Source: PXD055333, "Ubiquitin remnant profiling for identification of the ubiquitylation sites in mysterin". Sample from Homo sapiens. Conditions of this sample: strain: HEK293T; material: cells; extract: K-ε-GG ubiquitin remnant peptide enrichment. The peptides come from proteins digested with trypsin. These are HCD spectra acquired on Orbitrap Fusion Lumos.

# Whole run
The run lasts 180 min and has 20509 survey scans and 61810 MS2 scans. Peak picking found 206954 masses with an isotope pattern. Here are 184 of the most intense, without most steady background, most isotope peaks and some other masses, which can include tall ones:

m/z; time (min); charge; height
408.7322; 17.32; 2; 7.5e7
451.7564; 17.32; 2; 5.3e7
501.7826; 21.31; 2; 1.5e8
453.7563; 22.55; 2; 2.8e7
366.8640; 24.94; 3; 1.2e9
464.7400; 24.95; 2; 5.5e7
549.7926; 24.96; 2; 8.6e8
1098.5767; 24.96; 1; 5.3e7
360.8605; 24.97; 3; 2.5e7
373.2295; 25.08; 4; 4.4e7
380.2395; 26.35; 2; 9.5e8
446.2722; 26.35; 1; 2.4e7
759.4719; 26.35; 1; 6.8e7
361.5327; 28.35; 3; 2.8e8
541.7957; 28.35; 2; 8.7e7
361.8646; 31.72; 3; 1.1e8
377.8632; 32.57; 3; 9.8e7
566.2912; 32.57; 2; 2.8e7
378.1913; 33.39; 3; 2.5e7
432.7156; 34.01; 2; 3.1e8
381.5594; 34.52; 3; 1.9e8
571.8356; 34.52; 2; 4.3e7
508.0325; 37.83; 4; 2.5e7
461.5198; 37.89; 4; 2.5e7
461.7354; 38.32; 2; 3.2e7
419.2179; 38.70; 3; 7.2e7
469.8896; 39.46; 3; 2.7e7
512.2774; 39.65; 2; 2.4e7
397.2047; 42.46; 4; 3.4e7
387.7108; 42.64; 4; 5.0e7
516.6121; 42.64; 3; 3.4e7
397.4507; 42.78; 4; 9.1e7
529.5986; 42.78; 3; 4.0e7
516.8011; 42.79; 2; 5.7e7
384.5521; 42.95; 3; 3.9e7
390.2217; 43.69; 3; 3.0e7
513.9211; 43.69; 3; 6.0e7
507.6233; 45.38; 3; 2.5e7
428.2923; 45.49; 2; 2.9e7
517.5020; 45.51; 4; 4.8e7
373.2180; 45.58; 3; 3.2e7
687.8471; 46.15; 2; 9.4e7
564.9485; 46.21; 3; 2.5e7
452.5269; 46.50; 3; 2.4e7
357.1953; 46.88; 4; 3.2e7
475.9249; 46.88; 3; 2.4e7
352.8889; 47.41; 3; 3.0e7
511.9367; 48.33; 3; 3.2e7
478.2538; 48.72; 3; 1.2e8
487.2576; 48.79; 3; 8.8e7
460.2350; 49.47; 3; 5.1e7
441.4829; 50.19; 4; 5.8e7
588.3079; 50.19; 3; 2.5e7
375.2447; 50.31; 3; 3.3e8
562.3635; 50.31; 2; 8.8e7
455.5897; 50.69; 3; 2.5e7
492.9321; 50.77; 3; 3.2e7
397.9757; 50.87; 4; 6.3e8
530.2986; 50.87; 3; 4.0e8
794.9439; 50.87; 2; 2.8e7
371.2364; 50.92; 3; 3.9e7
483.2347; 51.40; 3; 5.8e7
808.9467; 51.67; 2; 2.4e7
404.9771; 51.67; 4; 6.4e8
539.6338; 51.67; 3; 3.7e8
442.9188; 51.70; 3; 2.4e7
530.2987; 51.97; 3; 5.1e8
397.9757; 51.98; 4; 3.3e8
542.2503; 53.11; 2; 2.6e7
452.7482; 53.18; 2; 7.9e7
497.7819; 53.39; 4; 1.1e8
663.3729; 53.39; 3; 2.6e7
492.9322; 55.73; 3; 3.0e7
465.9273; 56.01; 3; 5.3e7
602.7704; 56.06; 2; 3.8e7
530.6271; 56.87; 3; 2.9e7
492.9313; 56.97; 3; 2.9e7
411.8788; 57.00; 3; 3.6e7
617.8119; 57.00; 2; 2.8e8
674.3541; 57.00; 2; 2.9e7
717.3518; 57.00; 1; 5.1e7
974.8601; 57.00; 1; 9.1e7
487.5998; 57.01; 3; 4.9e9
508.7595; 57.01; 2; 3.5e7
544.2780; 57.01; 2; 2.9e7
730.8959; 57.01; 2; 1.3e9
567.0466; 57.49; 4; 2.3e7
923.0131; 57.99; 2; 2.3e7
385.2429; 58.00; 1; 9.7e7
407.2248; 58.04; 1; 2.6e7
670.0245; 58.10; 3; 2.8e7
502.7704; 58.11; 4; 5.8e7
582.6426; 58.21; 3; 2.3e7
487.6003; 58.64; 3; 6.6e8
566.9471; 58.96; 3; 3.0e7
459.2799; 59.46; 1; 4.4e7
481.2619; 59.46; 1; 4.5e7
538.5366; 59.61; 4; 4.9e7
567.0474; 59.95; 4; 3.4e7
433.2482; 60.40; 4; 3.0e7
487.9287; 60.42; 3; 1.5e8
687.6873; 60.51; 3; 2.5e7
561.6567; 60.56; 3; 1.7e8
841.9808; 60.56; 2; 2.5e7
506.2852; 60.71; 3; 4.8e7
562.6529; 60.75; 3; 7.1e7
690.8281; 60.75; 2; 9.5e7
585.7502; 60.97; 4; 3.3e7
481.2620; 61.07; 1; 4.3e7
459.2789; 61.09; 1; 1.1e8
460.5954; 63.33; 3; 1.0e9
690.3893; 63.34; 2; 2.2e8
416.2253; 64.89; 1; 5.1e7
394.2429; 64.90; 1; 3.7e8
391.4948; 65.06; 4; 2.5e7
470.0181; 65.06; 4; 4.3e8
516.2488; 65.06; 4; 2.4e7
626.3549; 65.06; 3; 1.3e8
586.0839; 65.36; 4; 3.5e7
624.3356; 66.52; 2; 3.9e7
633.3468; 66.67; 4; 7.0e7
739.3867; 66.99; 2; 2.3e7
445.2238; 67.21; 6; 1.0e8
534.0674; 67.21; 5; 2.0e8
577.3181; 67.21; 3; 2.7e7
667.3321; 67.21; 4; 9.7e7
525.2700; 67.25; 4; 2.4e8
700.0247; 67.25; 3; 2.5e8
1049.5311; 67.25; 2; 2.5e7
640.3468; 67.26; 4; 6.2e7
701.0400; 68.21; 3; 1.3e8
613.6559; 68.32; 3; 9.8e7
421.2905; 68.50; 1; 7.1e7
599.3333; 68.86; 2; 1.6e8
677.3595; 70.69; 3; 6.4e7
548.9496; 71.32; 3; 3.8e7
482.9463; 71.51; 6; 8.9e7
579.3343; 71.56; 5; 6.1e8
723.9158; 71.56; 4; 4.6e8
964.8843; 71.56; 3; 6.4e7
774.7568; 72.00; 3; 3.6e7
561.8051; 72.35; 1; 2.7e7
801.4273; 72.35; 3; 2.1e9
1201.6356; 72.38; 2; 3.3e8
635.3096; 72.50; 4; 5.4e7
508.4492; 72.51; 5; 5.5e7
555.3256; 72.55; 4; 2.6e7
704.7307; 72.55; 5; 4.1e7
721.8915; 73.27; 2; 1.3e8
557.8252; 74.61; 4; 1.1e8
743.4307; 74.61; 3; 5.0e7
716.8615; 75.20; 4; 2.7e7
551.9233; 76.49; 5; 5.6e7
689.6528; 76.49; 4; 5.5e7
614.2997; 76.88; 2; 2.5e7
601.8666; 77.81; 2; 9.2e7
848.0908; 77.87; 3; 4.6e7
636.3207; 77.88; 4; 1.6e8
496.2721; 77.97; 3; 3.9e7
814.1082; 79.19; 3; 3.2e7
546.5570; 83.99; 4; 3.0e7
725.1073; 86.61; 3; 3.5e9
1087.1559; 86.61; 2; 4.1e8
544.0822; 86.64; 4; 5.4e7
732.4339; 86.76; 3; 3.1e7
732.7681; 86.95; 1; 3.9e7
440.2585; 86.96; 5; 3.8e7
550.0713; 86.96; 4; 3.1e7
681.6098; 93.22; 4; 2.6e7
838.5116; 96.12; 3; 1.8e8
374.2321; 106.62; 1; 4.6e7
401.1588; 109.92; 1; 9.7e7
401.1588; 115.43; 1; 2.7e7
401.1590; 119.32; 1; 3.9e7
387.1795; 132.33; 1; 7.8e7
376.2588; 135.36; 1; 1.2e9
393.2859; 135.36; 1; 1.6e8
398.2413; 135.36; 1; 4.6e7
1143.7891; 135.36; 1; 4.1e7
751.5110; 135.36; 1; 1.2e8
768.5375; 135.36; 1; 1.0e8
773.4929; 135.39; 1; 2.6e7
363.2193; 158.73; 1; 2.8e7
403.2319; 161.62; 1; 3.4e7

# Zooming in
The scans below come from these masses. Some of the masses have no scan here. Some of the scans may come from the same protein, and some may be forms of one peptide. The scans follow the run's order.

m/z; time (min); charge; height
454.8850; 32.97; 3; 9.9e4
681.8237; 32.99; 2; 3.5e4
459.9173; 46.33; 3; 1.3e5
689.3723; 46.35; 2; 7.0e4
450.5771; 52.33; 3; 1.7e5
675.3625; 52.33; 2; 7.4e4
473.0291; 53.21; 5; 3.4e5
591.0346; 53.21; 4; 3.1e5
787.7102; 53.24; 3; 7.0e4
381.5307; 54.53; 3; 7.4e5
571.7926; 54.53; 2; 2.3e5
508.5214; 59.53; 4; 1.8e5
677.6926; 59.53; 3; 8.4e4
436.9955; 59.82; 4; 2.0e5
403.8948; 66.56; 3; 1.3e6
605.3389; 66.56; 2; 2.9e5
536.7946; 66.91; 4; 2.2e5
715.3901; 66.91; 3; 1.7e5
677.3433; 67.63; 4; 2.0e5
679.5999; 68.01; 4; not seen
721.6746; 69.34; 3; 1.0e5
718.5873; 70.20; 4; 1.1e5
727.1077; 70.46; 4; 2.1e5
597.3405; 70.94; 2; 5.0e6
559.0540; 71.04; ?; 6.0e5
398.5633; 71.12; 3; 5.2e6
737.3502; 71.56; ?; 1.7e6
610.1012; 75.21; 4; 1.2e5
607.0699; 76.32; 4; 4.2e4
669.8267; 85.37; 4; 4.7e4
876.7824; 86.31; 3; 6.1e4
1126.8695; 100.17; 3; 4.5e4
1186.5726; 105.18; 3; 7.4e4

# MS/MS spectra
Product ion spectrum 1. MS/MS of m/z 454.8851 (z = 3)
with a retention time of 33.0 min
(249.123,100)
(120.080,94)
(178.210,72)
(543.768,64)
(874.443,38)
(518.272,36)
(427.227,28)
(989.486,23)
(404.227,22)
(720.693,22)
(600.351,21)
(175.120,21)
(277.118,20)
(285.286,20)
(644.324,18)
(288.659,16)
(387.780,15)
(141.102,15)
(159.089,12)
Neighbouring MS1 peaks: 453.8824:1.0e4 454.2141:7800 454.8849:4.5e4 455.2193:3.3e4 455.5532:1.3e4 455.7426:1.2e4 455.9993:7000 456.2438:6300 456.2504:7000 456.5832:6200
Candidate: FEPDNK(+114.04)NTQR
Reliability: very high
From: LysM and putative peptidoglycan-binding domain-containing protein 3 (LYSMD3, Q7Z3D4)
Explained peaks:
(249.123,100) a2
(120.080,94) imm(F)
(178.210,72) ?
(543.768,64) y8^2
(874.443,38) y6
(518.272,36) y4
(427.227,28) ?
(989.486,23) y7
(404.227,22) y3
(720.693,22) ?
(600.351,21) ?
(175.120,21) y1
(277.118,20) b2
(285.286,20) ?
(644.324,18) ?
(288.659,16) ?
(387.780,15) ?
(141.102,15) ?
(159.089,12) ?

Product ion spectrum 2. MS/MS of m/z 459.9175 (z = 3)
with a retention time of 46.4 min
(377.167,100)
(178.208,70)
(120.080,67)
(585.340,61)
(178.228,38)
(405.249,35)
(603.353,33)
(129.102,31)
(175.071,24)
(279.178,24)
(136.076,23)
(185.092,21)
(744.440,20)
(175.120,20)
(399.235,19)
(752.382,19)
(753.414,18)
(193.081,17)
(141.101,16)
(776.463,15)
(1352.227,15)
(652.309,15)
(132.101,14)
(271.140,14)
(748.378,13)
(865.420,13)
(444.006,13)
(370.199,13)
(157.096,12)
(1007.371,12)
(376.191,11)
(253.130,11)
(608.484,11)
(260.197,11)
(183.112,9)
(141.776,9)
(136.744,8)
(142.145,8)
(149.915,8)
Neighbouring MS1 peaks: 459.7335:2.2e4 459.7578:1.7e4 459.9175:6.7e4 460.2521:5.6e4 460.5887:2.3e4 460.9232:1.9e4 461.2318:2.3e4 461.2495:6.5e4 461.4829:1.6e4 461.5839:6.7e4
Candidate: KLYPTVGK(+114.04)PSSS
Reliability: high
From: Mitochondrial fission process protein 1 (MTFP1, Q9UDX5)
Explained peaks:
(377.167,100) y4
(178.208,70) ?
(120.080,67) ?
(585.340,61) b5-H2O
(178.228,38) ?
(405.249,35) b3
(603.353,33) b5
(129.102,31) ?
(175.071,24) y2-H2O
(279.178,24) ?
(136.076,23) imm(Y)
(185.092,21) ?
(744.440,20) ?
(175.120,20) ?
(399.235,19) int(VGK(+114.04))
(752.382,19) ?
(753.414,18) ?
(193.081,17) y2
(141.101,16) ?
(776.463,15) ?
(1352.227,15) ?
(652.309,15) ?
(132.101,14) ?
(271.140,14) ?
(748.378,13) ?
(865.420,13) ?
(444.006,13) ?
(370.199,13) ?
(157.096,12) ?
(1007.371,12) ?
(376.191,11) ?
(253.130,11) ?
(608.484,11) ?
(260.197,11) ?
(183.112,9) ?
(141.776,9) ?
(136.744,8) ?
(142.145,8) ?
(149.915,8) ?

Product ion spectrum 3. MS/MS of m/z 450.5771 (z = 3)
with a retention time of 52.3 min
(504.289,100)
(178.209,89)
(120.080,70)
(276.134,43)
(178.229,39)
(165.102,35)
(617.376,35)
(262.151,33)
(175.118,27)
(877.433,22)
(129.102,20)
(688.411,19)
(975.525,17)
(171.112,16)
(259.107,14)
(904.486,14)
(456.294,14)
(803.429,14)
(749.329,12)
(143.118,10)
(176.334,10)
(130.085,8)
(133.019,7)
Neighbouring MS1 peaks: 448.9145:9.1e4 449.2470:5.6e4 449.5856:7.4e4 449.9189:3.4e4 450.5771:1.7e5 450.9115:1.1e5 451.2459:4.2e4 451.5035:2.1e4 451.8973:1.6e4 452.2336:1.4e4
Candidate: FQVATDALK(+114.04)SR
Reliability: very high
From: Nuclear mitotic apparatus protein 1 (NUMA1, Q14980)
Explained peaks:
(504.289,100) y3
(178.209,89) ?
(120.080,70) imm(F)
(276.134,43) b2
(178.229,39) ?
(165.102,35) ?
(617.376,35) y4
(262.151,33) y2
(175.118,27) y1
(877.433,22) ?
(129.102,20) ?
(688.411,19) y5
(975.525,17) y8
(171.112,16) int(VA)
(259.107,14) b2-NH3
(904.486,14) y7
(456.294,14) ?
(803.429,14) y6
(749.329,12) ?
(143.118,10) int(VA-CO)
(176.334,10) ?
(130.085,8) ?
(133.019,7) ?

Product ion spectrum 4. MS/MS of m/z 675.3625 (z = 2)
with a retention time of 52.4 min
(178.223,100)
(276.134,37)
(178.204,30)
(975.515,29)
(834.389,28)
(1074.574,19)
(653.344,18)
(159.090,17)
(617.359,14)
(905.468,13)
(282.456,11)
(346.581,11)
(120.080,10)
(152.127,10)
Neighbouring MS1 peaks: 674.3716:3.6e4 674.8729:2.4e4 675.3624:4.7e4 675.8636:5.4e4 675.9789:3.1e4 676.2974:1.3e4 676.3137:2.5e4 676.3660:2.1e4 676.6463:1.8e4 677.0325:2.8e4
Candidate: FQVATDALK(+114.04)SR
Reliability: low
From: Nuclear mitotic apparatus protein 1 (NUMA1, Q14980), if the peptide is right
Explained peaks:
(178.223,100) ?
(276.134,37) b2
(178.204,30) ?
(975.515,29) y8
(834.389,28) ?
(1074.574,19) y9
(653.344,18) ?
(159.090,17) ?
(617.359,14) ?
(905.468,13) ?
(282.456,11) ?
(346.581,11) ?
(120.080,10) imm(F)
(152.127,10) ?

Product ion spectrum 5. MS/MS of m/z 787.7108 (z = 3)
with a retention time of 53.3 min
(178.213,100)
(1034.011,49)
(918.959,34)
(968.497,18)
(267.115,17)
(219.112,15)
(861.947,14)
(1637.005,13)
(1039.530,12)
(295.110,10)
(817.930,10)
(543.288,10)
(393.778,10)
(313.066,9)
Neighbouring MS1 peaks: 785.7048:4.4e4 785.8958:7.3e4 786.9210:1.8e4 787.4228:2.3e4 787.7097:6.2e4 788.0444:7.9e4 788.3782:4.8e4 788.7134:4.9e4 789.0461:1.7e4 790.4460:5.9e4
Candidate: YMMVDSAEDQK(+114.04)IHRPMAPK
Reliability: high
Could also be: YMMVDSAEDQKIHRPMAPK(+114.04) [very low]
From: CUE domain-containing protein 2 (CUEDC2, Q9H467)
Explained peaks, assuming the first:
(178.213,100) ?
(1034.011,49) y17^2
(918.959,34) y15^2
(968.497,18) y16^2
(267.115,17) a2
(219.112,15) ?
(861.947,14) ?
(1637.005,13) ?
(1039.530,12) ?
(295.110,10) b2
(817.930,10) y13^2
(543.288,10) y5
(393.778,10) ?
(313.066,9) ?

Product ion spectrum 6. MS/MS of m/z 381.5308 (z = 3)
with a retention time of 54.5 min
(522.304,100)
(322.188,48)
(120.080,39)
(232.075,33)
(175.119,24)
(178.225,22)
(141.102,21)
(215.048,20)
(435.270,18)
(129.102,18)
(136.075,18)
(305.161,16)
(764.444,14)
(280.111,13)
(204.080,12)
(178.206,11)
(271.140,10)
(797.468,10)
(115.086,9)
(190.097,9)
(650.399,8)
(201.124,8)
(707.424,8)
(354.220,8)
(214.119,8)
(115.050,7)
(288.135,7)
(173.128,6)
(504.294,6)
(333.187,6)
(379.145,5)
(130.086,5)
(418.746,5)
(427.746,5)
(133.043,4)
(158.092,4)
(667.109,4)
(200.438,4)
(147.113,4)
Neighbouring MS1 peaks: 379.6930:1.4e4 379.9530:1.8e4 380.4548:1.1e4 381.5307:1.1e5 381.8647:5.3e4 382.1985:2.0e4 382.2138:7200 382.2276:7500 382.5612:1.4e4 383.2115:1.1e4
Candidate: AC(+57.02)FK(+114.04)SIFR
Reliability: very high
From: Adiponectin receptor protein 1 (ADIPOR1, Q96A54) (or a close relative)
Explained peaks:
(522.304,100) y4
(322.188,48) y2
(120.080,39) imm(F)
(232.075,33) b2
(175.119,24) y1
(178.225,22) ?
(141.102,21) ?
(215.048,20) ?
(435.270,18) y3
(129.102,18) ?
(136.075,18) ?
(305.161,16) y2-NH3
(764.444,14) y5
(280.111,13) ?
(204.080,12) a2
(178.206,11) ?
(271.140,10) ?
(797.468,10) ?
(115.086,9) ?
(190.097,9) ?
(650.399,8) ?
(201.124,8) int(SI)
(707.424,8) ?
(354.220,8) ?
(214.119,8) ?
(115.050,7) ?
(288.135,7) ?
(173.128,6) int(SI-CO)
(504.294,6) y4-H2O
(333.187,6) ?
(379.145,5) b3
(130.086,5) ?
(418.746,5) ?
(427.746,5) ?
(133.043,4) imm(C(cam))
(158.092,4) y1-NH3
(667.109,4) ?
(200.438,4) ?
(147.113,4) ?

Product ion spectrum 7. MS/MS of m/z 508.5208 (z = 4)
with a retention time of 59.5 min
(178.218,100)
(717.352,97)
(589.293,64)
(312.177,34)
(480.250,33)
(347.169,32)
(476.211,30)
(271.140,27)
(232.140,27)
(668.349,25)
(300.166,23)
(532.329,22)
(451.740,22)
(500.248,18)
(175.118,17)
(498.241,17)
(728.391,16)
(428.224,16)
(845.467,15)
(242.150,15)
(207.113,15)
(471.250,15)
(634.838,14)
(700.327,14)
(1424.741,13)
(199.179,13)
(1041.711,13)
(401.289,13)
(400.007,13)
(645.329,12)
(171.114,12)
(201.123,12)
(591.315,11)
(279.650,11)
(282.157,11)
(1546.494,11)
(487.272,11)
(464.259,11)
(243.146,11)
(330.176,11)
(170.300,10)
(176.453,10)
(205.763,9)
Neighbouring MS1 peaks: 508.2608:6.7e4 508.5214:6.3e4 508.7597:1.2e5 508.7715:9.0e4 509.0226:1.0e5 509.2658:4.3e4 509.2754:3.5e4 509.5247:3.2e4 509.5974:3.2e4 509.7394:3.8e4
Candidate: LQAYTSVSK(+114.04)ASLGLADHR
Reliability: high
From: Nck-associated protein 1 (NCKAP1, Q9Y2A7)
Explained peaks:
(178.218,100) ?
(717.352,97) ?
(589.293,64) ?
(312.177,34) y2
(480.250,33) y17^4
(347.169,32) ?
(476.211,30) ?
(271.140,27) ?
(232.140,27) ?
(668.349,25) y6
(300.166,23) ?
(532.329,22) ?
(451.740,22) ?
(500.248,18) ?
(175.118,17) y1
(498.241,17) y4
(728.391,16) ?
(428.224,16) ?
(845.467,15) ?
(242.150,15) b2
(207.113,15) ?
(471.250,15) ?
(634.838,14) y11^2
(700.327,14) ?
(1424.741,13) ?
(199.179,13) ?
(1041.711,13) ?
(401.289,13) ?
(400.007,13) ?
(645.329,12) ?
(171.114,12) ?
(201.123,12) ?
(591.315,11) ?
(279.650,11) ?
(282.157,11) ?
(1546.494,11) ?
(487.272,11) ?
(464.259,11) ?
(243.146,11) ?
(330.176,11) ?
(170.300,10) ?
(176.453,10) ?
(205.763,9) ?

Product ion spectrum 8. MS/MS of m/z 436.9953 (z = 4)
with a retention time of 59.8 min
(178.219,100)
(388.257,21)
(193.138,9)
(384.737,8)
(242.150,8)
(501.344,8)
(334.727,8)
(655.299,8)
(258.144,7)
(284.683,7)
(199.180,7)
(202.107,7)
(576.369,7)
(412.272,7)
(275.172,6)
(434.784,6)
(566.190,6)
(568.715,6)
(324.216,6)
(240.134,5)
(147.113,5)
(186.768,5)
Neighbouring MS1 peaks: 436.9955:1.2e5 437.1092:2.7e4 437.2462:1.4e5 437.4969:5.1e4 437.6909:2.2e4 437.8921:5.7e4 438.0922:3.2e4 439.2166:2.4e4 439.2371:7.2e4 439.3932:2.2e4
Candidate: GPQKDELK(+114.04)SFILQK
Reliability: low
Could also be: GPQK(+114.04)DELKSFILQK [very low]
From: CUE domain-containing protein 2 (CUEDC2, Q9H467)
Explained peaks, assuming the first:
(178.219,100) ?
(388.257,21) y3
(193.138,9) ?
(384.737,8) ?
(242.150,8) ?
(501.344,8) y4
(334.727,8) ?
(655.299,8) b6
(258.144,7) y2-NH3
(284.683,7) ?
(199.180,7) ?
(202.107,7) ?
(576.369,7) ?
(412.272,7) ?
(275.172,6) y2
(434.784,6) ?
(566.190,6) ?
(568.715,6) ?
(324.216,6) ?
(240.134,5) ?
(147.113,5) y1
(186.768,5) ?

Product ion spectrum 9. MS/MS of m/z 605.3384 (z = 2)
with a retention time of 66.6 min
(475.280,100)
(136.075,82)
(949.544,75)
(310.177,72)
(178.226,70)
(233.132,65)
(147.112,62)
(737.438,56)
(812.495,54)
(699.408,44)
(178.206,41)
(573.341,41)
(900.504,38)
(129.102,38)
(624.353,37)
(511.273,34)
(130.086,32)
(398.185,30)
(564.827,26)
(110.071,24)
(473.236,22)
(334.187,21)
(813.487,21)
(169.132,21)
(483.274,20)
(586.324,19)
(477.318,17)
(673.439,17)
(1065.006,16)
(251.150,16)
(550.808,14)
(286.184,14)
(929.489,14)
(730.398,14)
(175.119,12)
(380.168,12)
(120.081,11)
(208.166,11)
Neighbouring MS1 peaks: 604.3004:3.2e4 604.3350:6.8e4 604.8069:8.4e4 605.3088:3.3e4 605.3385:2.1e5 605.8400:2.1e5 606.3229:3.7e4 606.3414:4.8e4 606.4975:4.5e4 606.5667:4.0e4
Candidate: M(+15.99)IHILLYYK
Reliability: very high
From: 26S proteasome non-ATPase regulatory subunit 10 (PSMD10, O75832)
Explained peaks:
(475.280,100) y7^2
(136.075,82) imm(Y)
(949.544,75) y7
(310.177,72) y2
(178.226,70) ?
(233.132,65) a2
(147.112,62) y1
(737.438,56) b6
(812.495,54) y6
(699.408,44) y5
(178.206,41) ?
(573.341,41) p-CH4SO^2
(900.504,38) b7
(129.102,38) y1-H2O
(624.353,37) b5
(511.273,34) b4
(130.086,32) y1-NH3
(398.185,30) b3
(564.827,26) ?
(110.071,24) imm(H)
(473.236,22) y3
(334.187,21) b3-CH4SO
(813.487,21) ?
(169.132,21) ?
(483.274,20) a4
(586.324,19) y4
(477.318,17) int(IHIL)
(673.439,17) b6-CH4SO
(1065.006,16) ?
(251.150,16) int(IH)
(550.808,14) ?
(286.184,14) ?
(929.489,14) ?
(730.398,14) ?
(175.119,12) ?
(380.168,12) ?
(120.081,11) ?
(208.166,11) ?

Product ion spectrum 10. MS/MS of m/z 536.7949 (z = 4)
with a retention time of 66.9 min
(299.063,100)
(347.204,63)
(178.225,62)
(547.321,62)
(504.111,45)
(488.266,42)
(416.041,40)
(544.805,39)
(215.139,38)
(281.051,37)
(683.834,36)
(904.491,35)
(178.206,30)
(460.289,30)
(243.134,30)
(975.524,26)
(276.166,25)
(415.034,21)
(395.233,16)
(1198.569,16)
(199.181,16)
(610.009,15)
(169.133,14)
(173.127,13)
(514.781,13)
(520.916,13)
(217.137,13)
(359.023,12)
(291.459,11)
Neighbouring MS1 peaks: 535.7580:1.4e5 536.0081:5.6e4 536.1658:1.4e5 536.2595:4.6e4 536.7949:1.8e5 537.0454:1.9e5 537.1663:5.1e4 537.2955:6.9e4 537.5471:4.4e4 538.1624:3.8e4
Candidate: LEELK(+114.04)ESILADK(+114.04)SLATR
Reliability: high
From: 26S proteasome non-ATPase regulatory subunit 10 (PSMD10, O75832)
Explained peaks:
(299.063,100) ?
(347.204,63) y3
(178.225,62) ?
(547.321,62) y5
(504.111,45) ?
(488.266,42) y8^2
(416.041,40) ?
(544.805,39) y9^2
(215.139,38) a2
(281.051,37) ?
(683.834,36) ?
(904.491,35) y7
(178.206,30) ?
(460.289,30) y4
(243.134,30) b2
(975.524,26) y8
(276.166,25) y2
(415.034,21) ?
(395.233,16) y6^2
(1198.569,16) ?
(199.181,16) ?
(610.009,15) ?
(169.133,14) ?
(173.127,13) ?
(514.781,13) ?
(520.916,13) ?
(217.137,13) ?
(359.023,12) ?
(291.459,11) ?

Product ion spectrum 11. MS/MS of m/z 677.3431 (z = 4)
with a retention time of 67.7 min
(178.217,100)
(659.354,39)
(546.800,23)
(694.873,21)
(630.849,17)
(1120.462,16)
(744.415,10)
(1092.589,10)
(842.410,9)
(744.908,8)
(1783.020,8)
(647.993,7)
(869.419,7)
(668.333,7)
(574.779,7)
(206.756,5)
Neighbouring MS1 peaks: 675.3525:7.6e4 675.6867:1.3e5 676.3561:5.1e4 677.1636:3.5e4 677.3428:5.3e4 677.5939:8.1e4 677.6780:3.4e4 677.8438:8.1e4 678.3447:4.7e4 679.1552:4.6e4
Candidate: IFDLGSDNEEVVAGPAPAHAK(+114.04)EGLR
Reliability: high
From: F-box/WD repeat-containing protein 5 (FBXW5, Q969U6)
Explained peaks:
(178.217,100) ?
(659.354,39) y12^2
(546.800,23) y9^2
(694.873,21) y13^2
(630.849,17) y11^2
(1120.462,16) ?
(744.415,10) y14^2
(1092.589,10) y9
(842.410,9) ?
(744.908,8) ?
(1783.020,8) ?
(647.993,7) ?
(869.419,7) ?
(668.333,7) ?
(574.779,7) ?
(206.756,5) ?

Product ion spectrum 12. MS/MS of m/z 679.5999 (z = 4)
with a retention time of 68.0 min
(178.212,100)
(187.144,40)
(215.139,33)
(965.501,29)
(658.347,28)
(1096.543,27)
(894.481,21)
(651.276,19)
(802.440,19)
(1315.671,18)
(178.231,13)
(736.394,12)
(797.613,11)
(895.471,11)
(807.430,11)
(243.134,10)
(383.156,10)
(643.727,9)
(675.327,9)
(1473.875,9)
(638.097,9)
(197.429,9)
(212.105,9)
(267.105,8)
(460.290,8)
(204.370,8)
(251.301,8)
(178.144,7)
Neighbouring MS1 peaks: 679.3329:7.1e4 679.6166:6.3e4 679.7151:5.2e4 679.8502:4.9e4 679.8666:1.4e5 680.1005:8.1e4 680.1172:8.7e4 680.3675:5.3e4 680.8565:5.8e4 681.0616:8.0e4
Candidate: ELAASAPARPAPASSEIMASAAK(+114.04)EFK
Reliability: low
From: E3 ubiquitin-protein ligase Topors (TOPORS, Q9NS56), if the peptide is right
Explained peaks:
(178.212,100) ?
(187.144,40) ?
(215.139,33) a2
(965.501,29) y8
(658.347,28) ?
(1096.543,27) y9
(894.481,21) y7
(651.276,19) ?
(802.440,19) ?
(1315.671,18) ?
(178.231,13) ?
(736.394,12) y5
(797.613,11) ?
(895.471,11) ?
(807.430,11) y6
(243.134,10) b2
(383.156,10) ?
(643.727,9) ?
(675.327,9) ?
(1473.875,9) ?
(638.097,9) ?
(197.429,9) ?
(212.105,9) ?
(267.105,8) ?
(460.290,8) ?
(204.370,8) ?
(251.301,8) ?
(178.144,7) ?

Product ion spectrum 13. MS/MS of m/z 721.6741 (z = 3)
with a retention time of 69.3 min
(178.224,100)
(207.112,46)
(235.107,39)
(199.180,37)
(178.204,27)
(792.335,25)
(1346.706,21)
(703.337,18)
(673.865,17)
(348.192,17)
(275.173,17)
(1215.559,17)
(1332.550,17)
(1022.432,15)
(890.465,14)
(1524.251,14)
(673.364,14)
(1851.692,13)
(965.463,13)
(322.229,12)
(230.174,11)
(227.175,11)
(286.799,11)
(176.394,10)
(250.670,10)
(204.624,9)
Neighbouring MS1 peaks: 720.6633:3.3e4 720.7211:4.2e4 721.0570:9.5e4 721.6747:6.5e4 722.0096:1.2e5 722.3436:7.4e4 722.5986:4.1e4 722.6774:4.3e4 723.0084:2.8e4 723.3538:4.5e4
Candidate: SFILQK(+114.04)YM(+15.99)MVDSAEDQK
Reliability: moderate
Could also be: SFILQK(+114.04)YMM(+15.99)VDSAEDQK [very low]
From: CUE domain-containing protein 2 (CUEDC2, Q9H467)
Explained peaks, assuming the first:
(178.224,100) ?
(207.112,46) a2
(235.107,39) b2
(199.180,37) ?
(178.204,27) ?
(792.335,25) y7
(1346.706,21) ?
(703.337,18) ?
(673.865,17) ?
(348.192,17) b3
(275.173,17) y2
(1215.559,17) ?
(1332.550,17) y11
(1022.432,15) y9
(890.465,14) ?
(1524.251,14) ?
(673.364,14) ?
(1851.692,13) ?
(965.463,13) ?
(322.229,12) ?
(230.174,11) ?
(227.175,11) ?
(286.799,11) ?
(176.394,10) ?
(250.670,10) ?
(204.624,9) ?

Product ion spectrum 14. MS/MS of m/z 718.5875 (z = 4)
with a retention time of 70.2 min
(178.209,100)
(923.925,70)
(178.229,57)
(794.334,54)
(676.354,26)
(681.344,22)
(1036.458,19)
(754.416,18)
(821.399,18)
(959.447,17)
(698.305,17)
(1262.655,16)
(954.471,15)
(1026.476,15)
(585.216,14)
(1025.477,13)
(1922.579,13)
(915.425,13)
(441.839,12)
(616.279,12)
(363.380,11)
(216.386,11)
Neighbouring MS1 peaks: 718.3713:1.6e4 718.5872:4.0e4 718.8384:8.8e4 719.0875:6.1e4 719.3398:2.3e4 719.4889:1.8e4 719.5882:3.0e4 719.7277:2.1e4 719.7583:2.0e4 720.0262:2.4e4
Candidate: LGHELMLC(+57.02)APDDQELLK(+114.04)GC(+57.02)AC(+57.02)AQK
Reliability: high
From: HAUS augmin-like complex subunit 7 (HAUS7, Q99871)
Explained peaks:
(178.209,100) ?
(923.925,70) y15^2
(178.229,57) ?
(794.334,54) y7
(676.354,26) ?
(681.344,22) b6
(1036.458,19) y8
(754.416,18) ?
(821.399,18) ?
(959.447,17) y16^2
(698.305,17) int(PDDQEL)
(1262.655,16) y10
(954.471,15) b8
(1026.476,15) b9 iso1
(585.216,14) int(PDDQE)
(1025.477,13) b9
(1922.579,13) ?
(915.425,13) y15-NH3^2
(441.839,12) ?
(616.279,12) y15^3
(363.380,11) ?
(216.386,11) ?

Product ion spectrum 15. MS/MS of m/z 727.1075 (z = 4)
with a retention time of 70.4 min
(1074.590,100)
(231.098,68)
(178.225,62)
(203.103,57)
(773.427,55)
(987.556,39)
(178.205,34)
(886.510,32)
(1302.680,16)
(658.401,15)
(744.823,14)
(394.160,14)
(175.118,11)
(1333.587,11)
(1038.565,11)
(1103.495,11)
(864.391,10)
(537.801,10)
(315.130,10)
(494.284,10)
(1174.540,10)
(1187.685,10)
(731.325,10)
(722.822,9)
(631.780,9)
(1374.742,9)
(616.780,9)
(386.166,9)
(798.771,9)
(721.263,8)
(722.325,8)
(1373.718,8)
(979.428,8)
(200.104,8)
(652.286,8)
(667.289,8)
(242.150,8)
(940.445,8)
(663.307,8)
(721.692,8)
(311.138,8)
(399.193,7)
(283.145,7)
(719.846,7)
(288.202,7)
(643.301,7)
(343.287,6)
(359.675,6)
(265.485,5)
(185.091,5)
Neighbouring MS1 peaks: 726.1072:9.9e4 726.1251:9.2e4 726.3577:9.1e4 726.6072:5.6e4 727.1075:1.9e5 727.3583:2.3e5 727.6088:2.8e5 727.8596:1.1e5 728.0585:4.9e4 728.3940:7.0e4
Candidate: TEYFAQHEQGAAAGAADISTLDQK(+114.04)LR
Reliability: very high
From: HAUS augmin-like complex subunit 7 (HAUS7, Q99871)
Explained peaks:
(1074.590,100) y8
(231.098,68) b2
(178.225,62) ?
(203.103,57) a2
(773.427,55) y5
(987.556,39) y7
(178.205,34) ?
(886.510,32) y6
(1302.680,16) y10
(658.401,15) y4
(744.823,14) ?
(394.160,14) b3
(175.118,11) y1
(1333.587,11) b12
(1038.565,11) ?
(1103.495,11) ?
(864.391,10) ?
(537.801,10) y8^2
(315.130,10) int(EQG)
(494.284,10) y7^2
(1174.540,10) ?
(1187.685,10) y9
(731.325,10) b14^2
(722.822,9) b14-NH3^2
(631.780,9) b11^2
(1374.742,9) ?
(616.780,9) ?
(386.166,9) int(EQGA)
(798.771,9) ?
(721.263,8) ?
(722.325,8) b6-H2O
(1373.718,8) y11
(979.428,8) ?
(200.104,8) int(AQ)
(652.286,8) ?
(667.289,8) b12^2
(242.150,8) ?
(940.445,8) ?
(663.307,8) ?
(721.692,8) ?
(311.138,8) int(YF)
(399.193,7) ?
(283.145,7) int(YF-CO)
(719.846,7) ?
(288.202,7) y2
(643.301,7) ?
(343.287,6) ?
(359.675,6) ?
(265.485,5) ?
(185.091,5) ?

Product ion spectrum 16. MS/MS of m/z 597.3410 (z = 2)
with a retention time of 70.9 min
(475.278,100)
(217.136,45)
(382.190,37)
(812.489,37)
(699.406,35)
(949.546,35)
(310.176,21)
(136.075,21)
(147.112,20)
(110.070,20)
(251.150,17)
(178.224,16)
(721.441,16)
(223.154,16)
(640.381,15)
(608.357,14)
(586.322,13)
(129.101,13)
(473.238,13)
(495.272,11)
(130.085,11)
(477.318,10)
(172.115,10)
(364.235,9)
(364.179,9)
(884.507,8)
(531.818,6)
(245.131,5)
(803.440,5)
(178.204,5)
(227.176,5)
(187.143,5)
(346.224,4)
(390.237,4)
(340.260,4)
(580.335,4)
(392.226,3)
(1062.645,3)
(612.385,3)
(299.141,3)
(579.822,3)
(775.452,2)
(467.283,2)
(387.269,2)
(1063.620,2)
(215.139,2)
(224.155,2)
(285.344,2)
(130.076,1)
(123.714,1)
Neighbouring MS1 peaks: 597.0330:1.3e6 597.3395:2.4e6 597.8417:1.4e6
Relative to scan 9, the neutral mass is about 15.99 Da lighter. The peaks in common include that scan's y1, y2, y3, y4, y5, y6, y7 and y7^2. Moved by the same mass: scan 9's b3 to 382.190, b4 to 495.272, b5 to 608.357, b6 to 721.441, b7 to 884.507.
Candidate: MIHILLYYK
Reliability: very high
From: 26S proteasome non-ATPase regulatory subunit 10 (PSMD10, O75832)
Explained peaks:
(475.278,100) y7^2
(217.136,45) a2
(382.190,37) b3
(812.489,37) y6
(699.406,35) y5
(949.546,35) y7
(310.176,21) y2
(136.075,21) imm(Y)
(147.112,20) y1
(110.070,20) imm(H)
(251.150,17) int(IH)
(178.224,16) ?
(721.441,16) b6
(223.154,16) int(IH-CO)
(640.381,15) ?
(608.357,14) b5
(586.322,13) y4
(129.101,13) y1-H2O
(473.238,13) y3
(495.272,11) b4
(130.085,11) y1-NH3
(477.318,10) int(IHIL)
(172.115,10) ?
(364.235,9) int(IHI)
(364.179,9) b3-H2O
(884.507,8) b7
(531.818,6) y8^2
(245.131,5) b2
(803.440,5) ?
(178.204,5) ?
(227.176,5) int(IL)
(187.143,5) ?
(346.224,4) ?
(390.237,4) int(LLY)
(340.260,4) int(ILL)
(580.335,4) ?
(392.226,3) ?
(1062.645,3) ?
(612.385,3) ?
(299.141,3) ?
(579.822,3) ?
(775.452,2) ?
(467.283,2) ?
(387.269,2) ?
(1063.620,2) ?
(215.139,2) ?
(224.155,2) ?
(285.344,2) ?
(130.076,1) ?
(123.714,1) ?

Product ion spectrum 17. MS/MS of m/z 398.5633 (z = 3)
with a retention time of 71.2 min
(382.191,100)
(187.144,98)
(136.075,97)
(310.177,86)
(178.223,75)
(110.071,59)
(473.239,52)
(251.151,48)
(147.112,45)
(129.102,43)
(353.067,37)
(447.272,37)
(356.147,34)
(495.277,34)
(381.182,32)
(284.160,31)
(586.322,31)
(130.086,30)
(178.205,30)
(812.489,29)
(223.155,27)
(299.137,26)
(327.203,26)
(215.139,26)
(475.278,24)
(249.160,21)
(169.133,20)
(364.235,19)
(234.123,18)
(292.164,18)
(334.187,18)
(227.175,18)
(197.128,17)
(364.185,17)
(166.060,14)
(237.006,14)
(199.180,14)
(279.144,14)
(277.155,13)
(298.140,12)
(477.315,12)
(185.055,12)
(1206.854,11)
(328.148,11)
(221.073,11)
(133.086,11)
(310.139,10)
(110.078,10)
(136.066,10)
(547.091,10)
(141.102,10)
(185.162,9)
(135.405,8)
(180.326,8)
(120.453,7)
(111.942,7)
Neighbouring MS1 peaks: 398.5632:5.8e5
Same neutral mass as scan 16, at another charge and at about the same time. Shared peaks include that scan's b3, b4, y1, y2, y3, y4, y6 and y7^2.
Candidate: MIHILLYYK
Reliability: very high
From: 26S proteasome non-ATPase regulatory subunit 10 (PSMD10, O75832)
Explained peaks:
(382.191,100) b3
(187.144,98) ?
(136.075,97) imm(Y)
(310.177,86) y2
(178.223,75) ?
(110.071,59) imm(H)
(473.239,52) y3
(251.151,48) ?
(147.112,45) y1
(129.102,43) y1-H2O
(353.067,37) ?
(447.272,37) ?
(356.147,34) ?
(495.277,34) b4
(381.182,32) ?
(284.160,31) ?
(586.322,31) y4
(130.086,30) y1-NH3
(178.205,30) ?
(812.489,29) y6
(223.155,27) ?
(299.137,26) ?
(327.203,26) ?
(215.139,26) ?
(475.278,24) y7^2
(249.160,21) ?
(169.133,20) ?
(364.235,19) int(IHI)
(234.123,18) ?
(292.164,18) y2-H2O
(334.187,18) ?
(227.175,18) ?
(197.128,17) ?
(364.185,17) b3-H2O
(166.060,14) ?
(237.006,14) ?
(199.180,14) ?
(279.144,14) ?
(277.155,13) ?
(298.140,12) ?
(477.315,12) int(IHIL)
(185.055,12) ?
(1206.854,11) ?
(328.148,11) ?
(221.073,11) ?
(133.086,11) ?
(310.139,10) ?
(110.078,10) ?
(136.066,10) ?
(547.091,10) ?
(141.102,10) ?
(185.162,9) ?
(135.405,8) ?
(180.326,8) ?
(120.453,7) ?
(111.942,7) ?

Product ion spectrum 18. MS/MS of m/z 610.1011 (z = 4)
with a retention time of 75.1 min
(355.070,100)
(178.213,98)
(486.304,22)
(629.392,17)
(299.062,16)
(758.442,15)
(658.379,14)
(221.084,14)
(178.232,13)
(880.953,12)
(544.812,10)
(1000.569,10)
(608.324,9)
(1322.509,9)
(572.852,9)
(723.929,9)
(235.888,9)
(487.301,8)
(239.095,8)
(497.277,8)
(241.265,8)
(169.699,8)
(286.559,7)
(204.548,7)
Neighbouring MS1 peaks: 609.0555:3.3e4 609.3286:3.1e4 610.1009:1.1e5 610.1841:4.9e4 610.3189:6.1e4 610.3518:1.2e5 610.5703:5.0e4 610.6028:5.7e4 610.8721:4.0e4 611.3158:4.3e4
Candidate: IHKLPDTTSIFALK(+114.04)EIQLQK
Reliability: low
From: Cyclin-dependent kinase 16 (CDK16, Q00536), if the peptide is right
Explained peaks:
(355.070,100) ?
(178.213,98) ?
(486.304,22) ?
(629.392,17) y5
(299.062,16) ?
(758.442,15) y6
(658.379,14) ?
(221.084,14) ?
(178.232,13) ?
(880.953,12) ?
(544.812,10) b10-H2O^2
(1000.569,10) y7
(608.324,9) ?
(1322.509,9) ?
(572.852,9) ?
(723.929,9) ?
(235.888,9) ?
(487.301,8) ?
(239.095,8) ?
(497.277,8) b9^2
(241.265,8) ?
(169.699,8) ?
(286.559,7) ?
(204.548,7) ?

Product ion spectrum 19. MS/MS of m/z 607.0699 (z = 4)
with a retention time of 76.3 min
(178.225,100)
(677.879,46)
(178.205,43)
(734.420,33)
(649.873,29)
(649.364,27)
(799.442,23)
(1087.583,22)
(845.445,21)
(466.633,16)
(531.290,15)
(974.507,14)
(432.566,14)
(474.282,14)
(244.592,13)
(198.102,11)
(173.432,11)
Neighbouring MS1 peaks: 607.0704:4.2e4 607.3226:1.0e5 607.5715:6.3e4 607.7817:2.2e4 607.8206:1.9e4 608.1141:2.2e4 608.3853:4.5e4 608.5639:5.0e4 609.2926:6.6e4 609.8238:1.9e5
Candidate: EADTVELAELGPLLEEK(+114.04)GK(+114.04)R
Reliability: very low
From: Adiponectin receptor protein 1 (ADIPOR1, Q96A54), if the peptide is right
Explained peaks:
(178.225,100) ?
(677.879,46) y10^2
(178.205,43) ?
(734.420,33) y11^2
(649.873,29) ?
(649.364,27) y9^2
(799.442,23) ?
(1087.583,22) y7
(845.445,21) y5
(466.633,16) ?
(531.290,15) ?
(974.507,14) y6
(432.566,14) ?
(474.282,14) y3
(244.592,13) ?
(198.102,11) ?
(173.432,11) ?

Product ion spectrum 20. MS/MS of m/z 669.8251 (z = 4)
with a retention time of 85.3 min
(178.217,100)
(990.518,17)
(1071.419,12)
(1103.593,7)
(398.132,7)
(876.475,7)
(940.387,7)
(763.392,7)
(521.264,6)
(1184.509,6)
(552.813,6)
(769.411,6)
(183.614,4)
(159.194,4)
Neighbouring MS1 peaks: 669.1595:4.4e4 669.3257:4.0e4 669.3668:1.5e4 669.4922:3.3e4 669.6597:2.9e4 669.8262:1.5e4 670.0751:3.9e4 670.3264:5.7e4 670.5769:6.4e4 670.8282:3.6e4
Candidate: (+42.01)-MYPFC(+57.02)FSVSSQKQPALK(+114.04)ATSDK
Reliability: low
From: Isoform 2 of Ankyrin repeat domain-containing protein 36A (ANKRD36, A6QL64-3), if the peptide is right
Explained peaks:
(178.217,100) ?
(990.518,17) ?
(1071.419,12) ?
(1103.593,7) ?
(398.132,7) ?
(876.475,7) y7
(940.387,7) ?
(763.392,7) y6
(521.264,6) y5
(1184.509,6) ?
(552.813,6) ?
(769.411,6) ?
(183.614,4) ?
(159.194,4) ?

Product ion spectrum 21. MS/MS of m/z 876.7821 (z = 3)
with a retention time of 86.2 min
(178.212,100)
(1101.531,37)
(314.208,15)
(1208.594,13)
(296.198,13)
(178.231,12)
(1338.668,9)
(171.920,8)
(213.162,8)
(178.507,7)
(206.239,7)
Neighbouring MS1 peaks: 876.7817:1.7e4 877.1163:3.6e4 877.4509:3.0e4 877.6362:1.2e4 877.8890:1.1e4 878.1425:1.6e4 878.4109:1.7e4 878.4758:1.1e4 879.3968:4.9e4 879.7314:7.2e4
Candidate: VLTLPLQAHHAMEK(+114.04)MEEFVYK
Reliability: low
From: Adiponectin receptor protein 1 (ADIPOR1, Q96A54), if the peptide is right
Explained peaks:
(178.212,100) ?
(1101.531,37) y17^2
(314.208,15) b3
(1208.594,13) y19^2
(296.198,13) b3-H2O
(178.231,12) ?
(1338.668,9) ?
(171.920,8) ?
(213.162,8) b2
(178.507,7) ?
(206.239,7) ?

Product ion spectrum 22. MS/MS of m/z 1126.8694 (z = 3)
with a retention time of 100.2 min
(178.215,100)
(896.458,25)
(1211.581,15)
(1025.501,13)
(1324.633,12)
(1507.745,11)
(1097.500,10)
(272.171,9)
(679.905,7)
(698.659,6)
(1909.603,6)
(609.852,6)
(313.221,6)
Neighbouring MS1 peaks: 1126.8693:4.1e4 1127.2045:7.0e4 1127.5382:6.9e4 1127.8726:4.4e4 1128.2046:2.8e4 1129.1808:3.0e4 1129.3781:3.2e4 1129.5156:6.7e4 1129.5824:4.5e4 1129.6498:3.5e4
Candidate: GDLEEAVQMLVEGK(+114.04)EEGPAAWEGPNQDLPR
Reliability: low
From: CUE domain-containing protein 2 (CUEDC2, Q9H467), if the peptide is right
Explained peaks:
(178.215,100) ?
(896.458,25) y8
(1211.581,15) y10
(1025.501,13) y9
(1324.633,12) y23-NH3^2
(1507.745,11) ?
(1097.500,10) ?
(272.171,9) y2
(679.905,7) ?
(698.659,6) ?
(1909.603,6) ?
(609.852,6) ?
(313.221,6) ?

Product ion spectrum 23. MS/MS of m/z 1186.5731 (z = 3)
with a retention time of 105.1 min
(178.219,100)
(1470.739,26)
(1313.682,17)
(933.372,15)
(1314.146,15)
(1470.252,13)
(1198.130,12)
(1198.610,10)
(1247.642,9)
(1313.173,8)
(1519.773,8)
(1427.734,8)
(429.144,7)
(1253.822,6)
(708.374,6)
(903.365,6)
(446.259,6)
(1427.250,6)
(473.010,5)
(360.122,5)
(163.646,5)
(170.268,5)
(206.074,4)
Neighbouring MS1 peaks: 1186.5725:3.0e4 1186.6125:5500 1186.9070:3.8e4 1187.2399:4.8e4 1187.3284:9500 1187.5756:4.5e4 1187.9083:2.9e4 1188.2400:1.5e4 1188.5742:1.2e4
Candidate: (+42.01)-MEGC(+57.02)VSNLMVC(+57.02)NLAYSGK(+114.04)LEELKESILADK
Reliability: very low
Could also be: (+42.01)-MEGC(+57.02)VSNLMVC(+57.02)NLAYSGKLEELK(+114.04)ESILADK [very low]
From: 26S proteasome non-ATPase regulatory subunit 10 (PSMD10, O75832), if the peptide is right
Explained peaks, assuming the first:
(178.219,100) ?
(1470.739,26) ?
(1313.682,17) y22^2 iso1
(933.372,15) b8
(1314.146,15) ?
(1470.252,13) y25^2
(1198.130,12) y20^2
(1198.610,10) ?
(1247.642,9) y21^2
(1313.173,8) y22^2
(1519.773,8) y26^2
(1427.734,8) ?
(429.144,7) ?
(1253.822,6) ?
(708.374,6) ?
(903.365,6) ?
(446.259,6) y4
(1427.250,6) ?
(473.010,5) ?
(360.122,5) b3
(163.646,5) ?
(170.268,5) ?
(206.074,4) ?

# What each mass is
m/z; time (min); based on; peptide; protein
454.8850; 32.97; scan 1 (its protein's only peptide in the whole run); FEPDNK(+114.04)NTQR; LYSMD3 (rests on one peptide)
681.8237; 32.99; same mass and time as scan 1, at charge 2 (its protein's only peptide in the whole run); FEPDNK(+114.04)NTQR; LYSMD3 (rests on one peptide)
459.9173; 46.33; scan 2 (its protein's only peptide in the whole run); KLYPTVGK(+114.04)PSSS; MTFP1 (rests on one peptide)
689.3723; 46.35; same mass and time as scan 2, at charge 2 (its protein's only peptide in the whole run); KLYPTVGK(+114.04)PSSS; MTFP1 (rests on one peptide)
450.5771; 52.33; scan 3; FQVATDALK(+114.04)SR; NUMA1
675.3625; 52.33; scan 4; FQVATDALK(+114.04)SR (uncertain); NUMA1, if the peptide is right
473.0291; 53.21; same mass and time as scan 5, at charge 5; YMMVDSAEDQK(+114.04)IHRPMAPK (site uncertain); CUEDC2
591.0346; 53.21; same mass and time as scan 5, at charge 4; YMMVDSAEDQK(+114.04)IHRPMAPK (site uncertain); CUEDC2
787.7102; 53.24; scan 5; YMMVDSAEDQK(+114.04)IHRPMAPK (site uncertain); CUEDC2
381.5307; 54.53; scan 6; AC(+57.02)FK(+114.04)SIFR; ADIPOR1 (or a close relative)
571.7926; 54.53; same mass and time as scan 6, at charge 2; AC(+57.02)FK(+114.04)SIFR; ADIPOR1 (or a close relative)
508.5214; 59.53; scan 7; LQAYTSVSK(+114.04)ASLGLADHR; NCKAP1
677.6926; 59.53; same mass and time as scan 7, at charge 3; LQAYTSVSK(+114.04)ASLGLADHR; NCKAP1
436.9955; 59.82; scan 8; GPQKDELK(+114.04)SFILQK (site uncertain); CUEDC2
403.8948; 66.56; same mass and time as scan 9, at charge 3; M(+15.99)IHILLYYK; PSMD10
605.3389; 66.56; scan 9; M(+15.99)IHILLYYK; PSMD10
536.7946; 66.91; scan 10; LEELK(+114.04)ESILADK(+114.04)SLATR; PSMD10
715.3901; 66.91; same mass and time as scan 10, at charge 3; LEELK(+114.04)ESILADK(+114.04)SLATR; PSMD10
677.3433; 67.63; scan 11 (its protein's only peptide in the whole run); IFDLGSDNEEVVAGPAPAHAK(+114.04)EGLR; FBXW5 (rests on one peptide)
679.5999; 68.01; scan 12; ELAASAPARPAPASSEIMASAAK(+114.04)EFK (uncertain); TOPORS, if the peptide is right
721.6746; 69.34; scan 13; SFILQK(+114.04)YM(+15.99)MVDSAEDQK (site uncertain); CUEDC2
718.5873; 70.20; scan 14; LGHELMLC(+57.02)APDDQELLK(+114.04)GC(+57.02)AC(+57.02)AQK; HAUS7
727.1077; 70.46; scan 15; TEYFAQHEQGAAAGAADISTLDQK(+114.04)LR; HAUS7
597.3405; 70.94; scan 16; MIHILLYYK; PSMD10
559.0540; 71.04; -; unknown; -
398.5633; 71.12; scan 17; MIHILLYYK; PSMD10
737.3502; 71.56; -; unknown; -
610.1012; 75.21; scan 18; IHKLPDTTSIFALK(+114.04)EIQLQK (uncertain); CDK16, if the peptide is right
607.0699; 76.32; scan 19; EADTVELAELGPLLEEK(+114.04)GK(+114.04)R (only a guess); ADIPOR1, if the peptide is right
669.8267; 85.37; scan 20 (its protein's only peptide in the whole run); (+42.01)-MYPFC(+57.02)FSVSSQKQPALK(+114.04)ATSDK (uncertain); ANKRD36, if the peptide is right (rests on one peptide)
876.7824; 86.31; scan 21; VLTLPLQAHHAMEK(+114.04)MEEFVYK (uncertain); ADIPOR1, if the peptide is right
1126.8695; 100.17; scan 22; GDLEEAVQMLVEGK(+114.04)EEGPAAWEGPNQDLPR (uncertain); CUEDC2, if the peptide is right
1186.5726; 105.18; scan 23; (+42.01)-MEGC(+57.02)VSNLMVC(+57.02)NLAYSGK(+114.04)LEELKESILADK (only a guess); PSMD10, if the peptide is right

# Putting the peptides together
- Scans 5, 8 and 13: 3 peptides of CUE domain-containing protein 2 (CUEDC2, Q9H467). These scans cover residues 206-238 of its 287 residues. Scan 22 may belong here too.
- Scans 9, 10, 16 and 17: 2 peptides of 26S proteasome non-ATPase regulatory subunit 10 (PSMD10, O75832). These scans cover residues 19-35 and 154-162 of its 226 residues. Scan 23 may belong here too.
- Scans 14 and 15: 2 peptides of HAUS augmin-like complex subunit 7 (HAUS7, Q99871). These scans cover residues 102-125 and 234-259 of its 358 residues.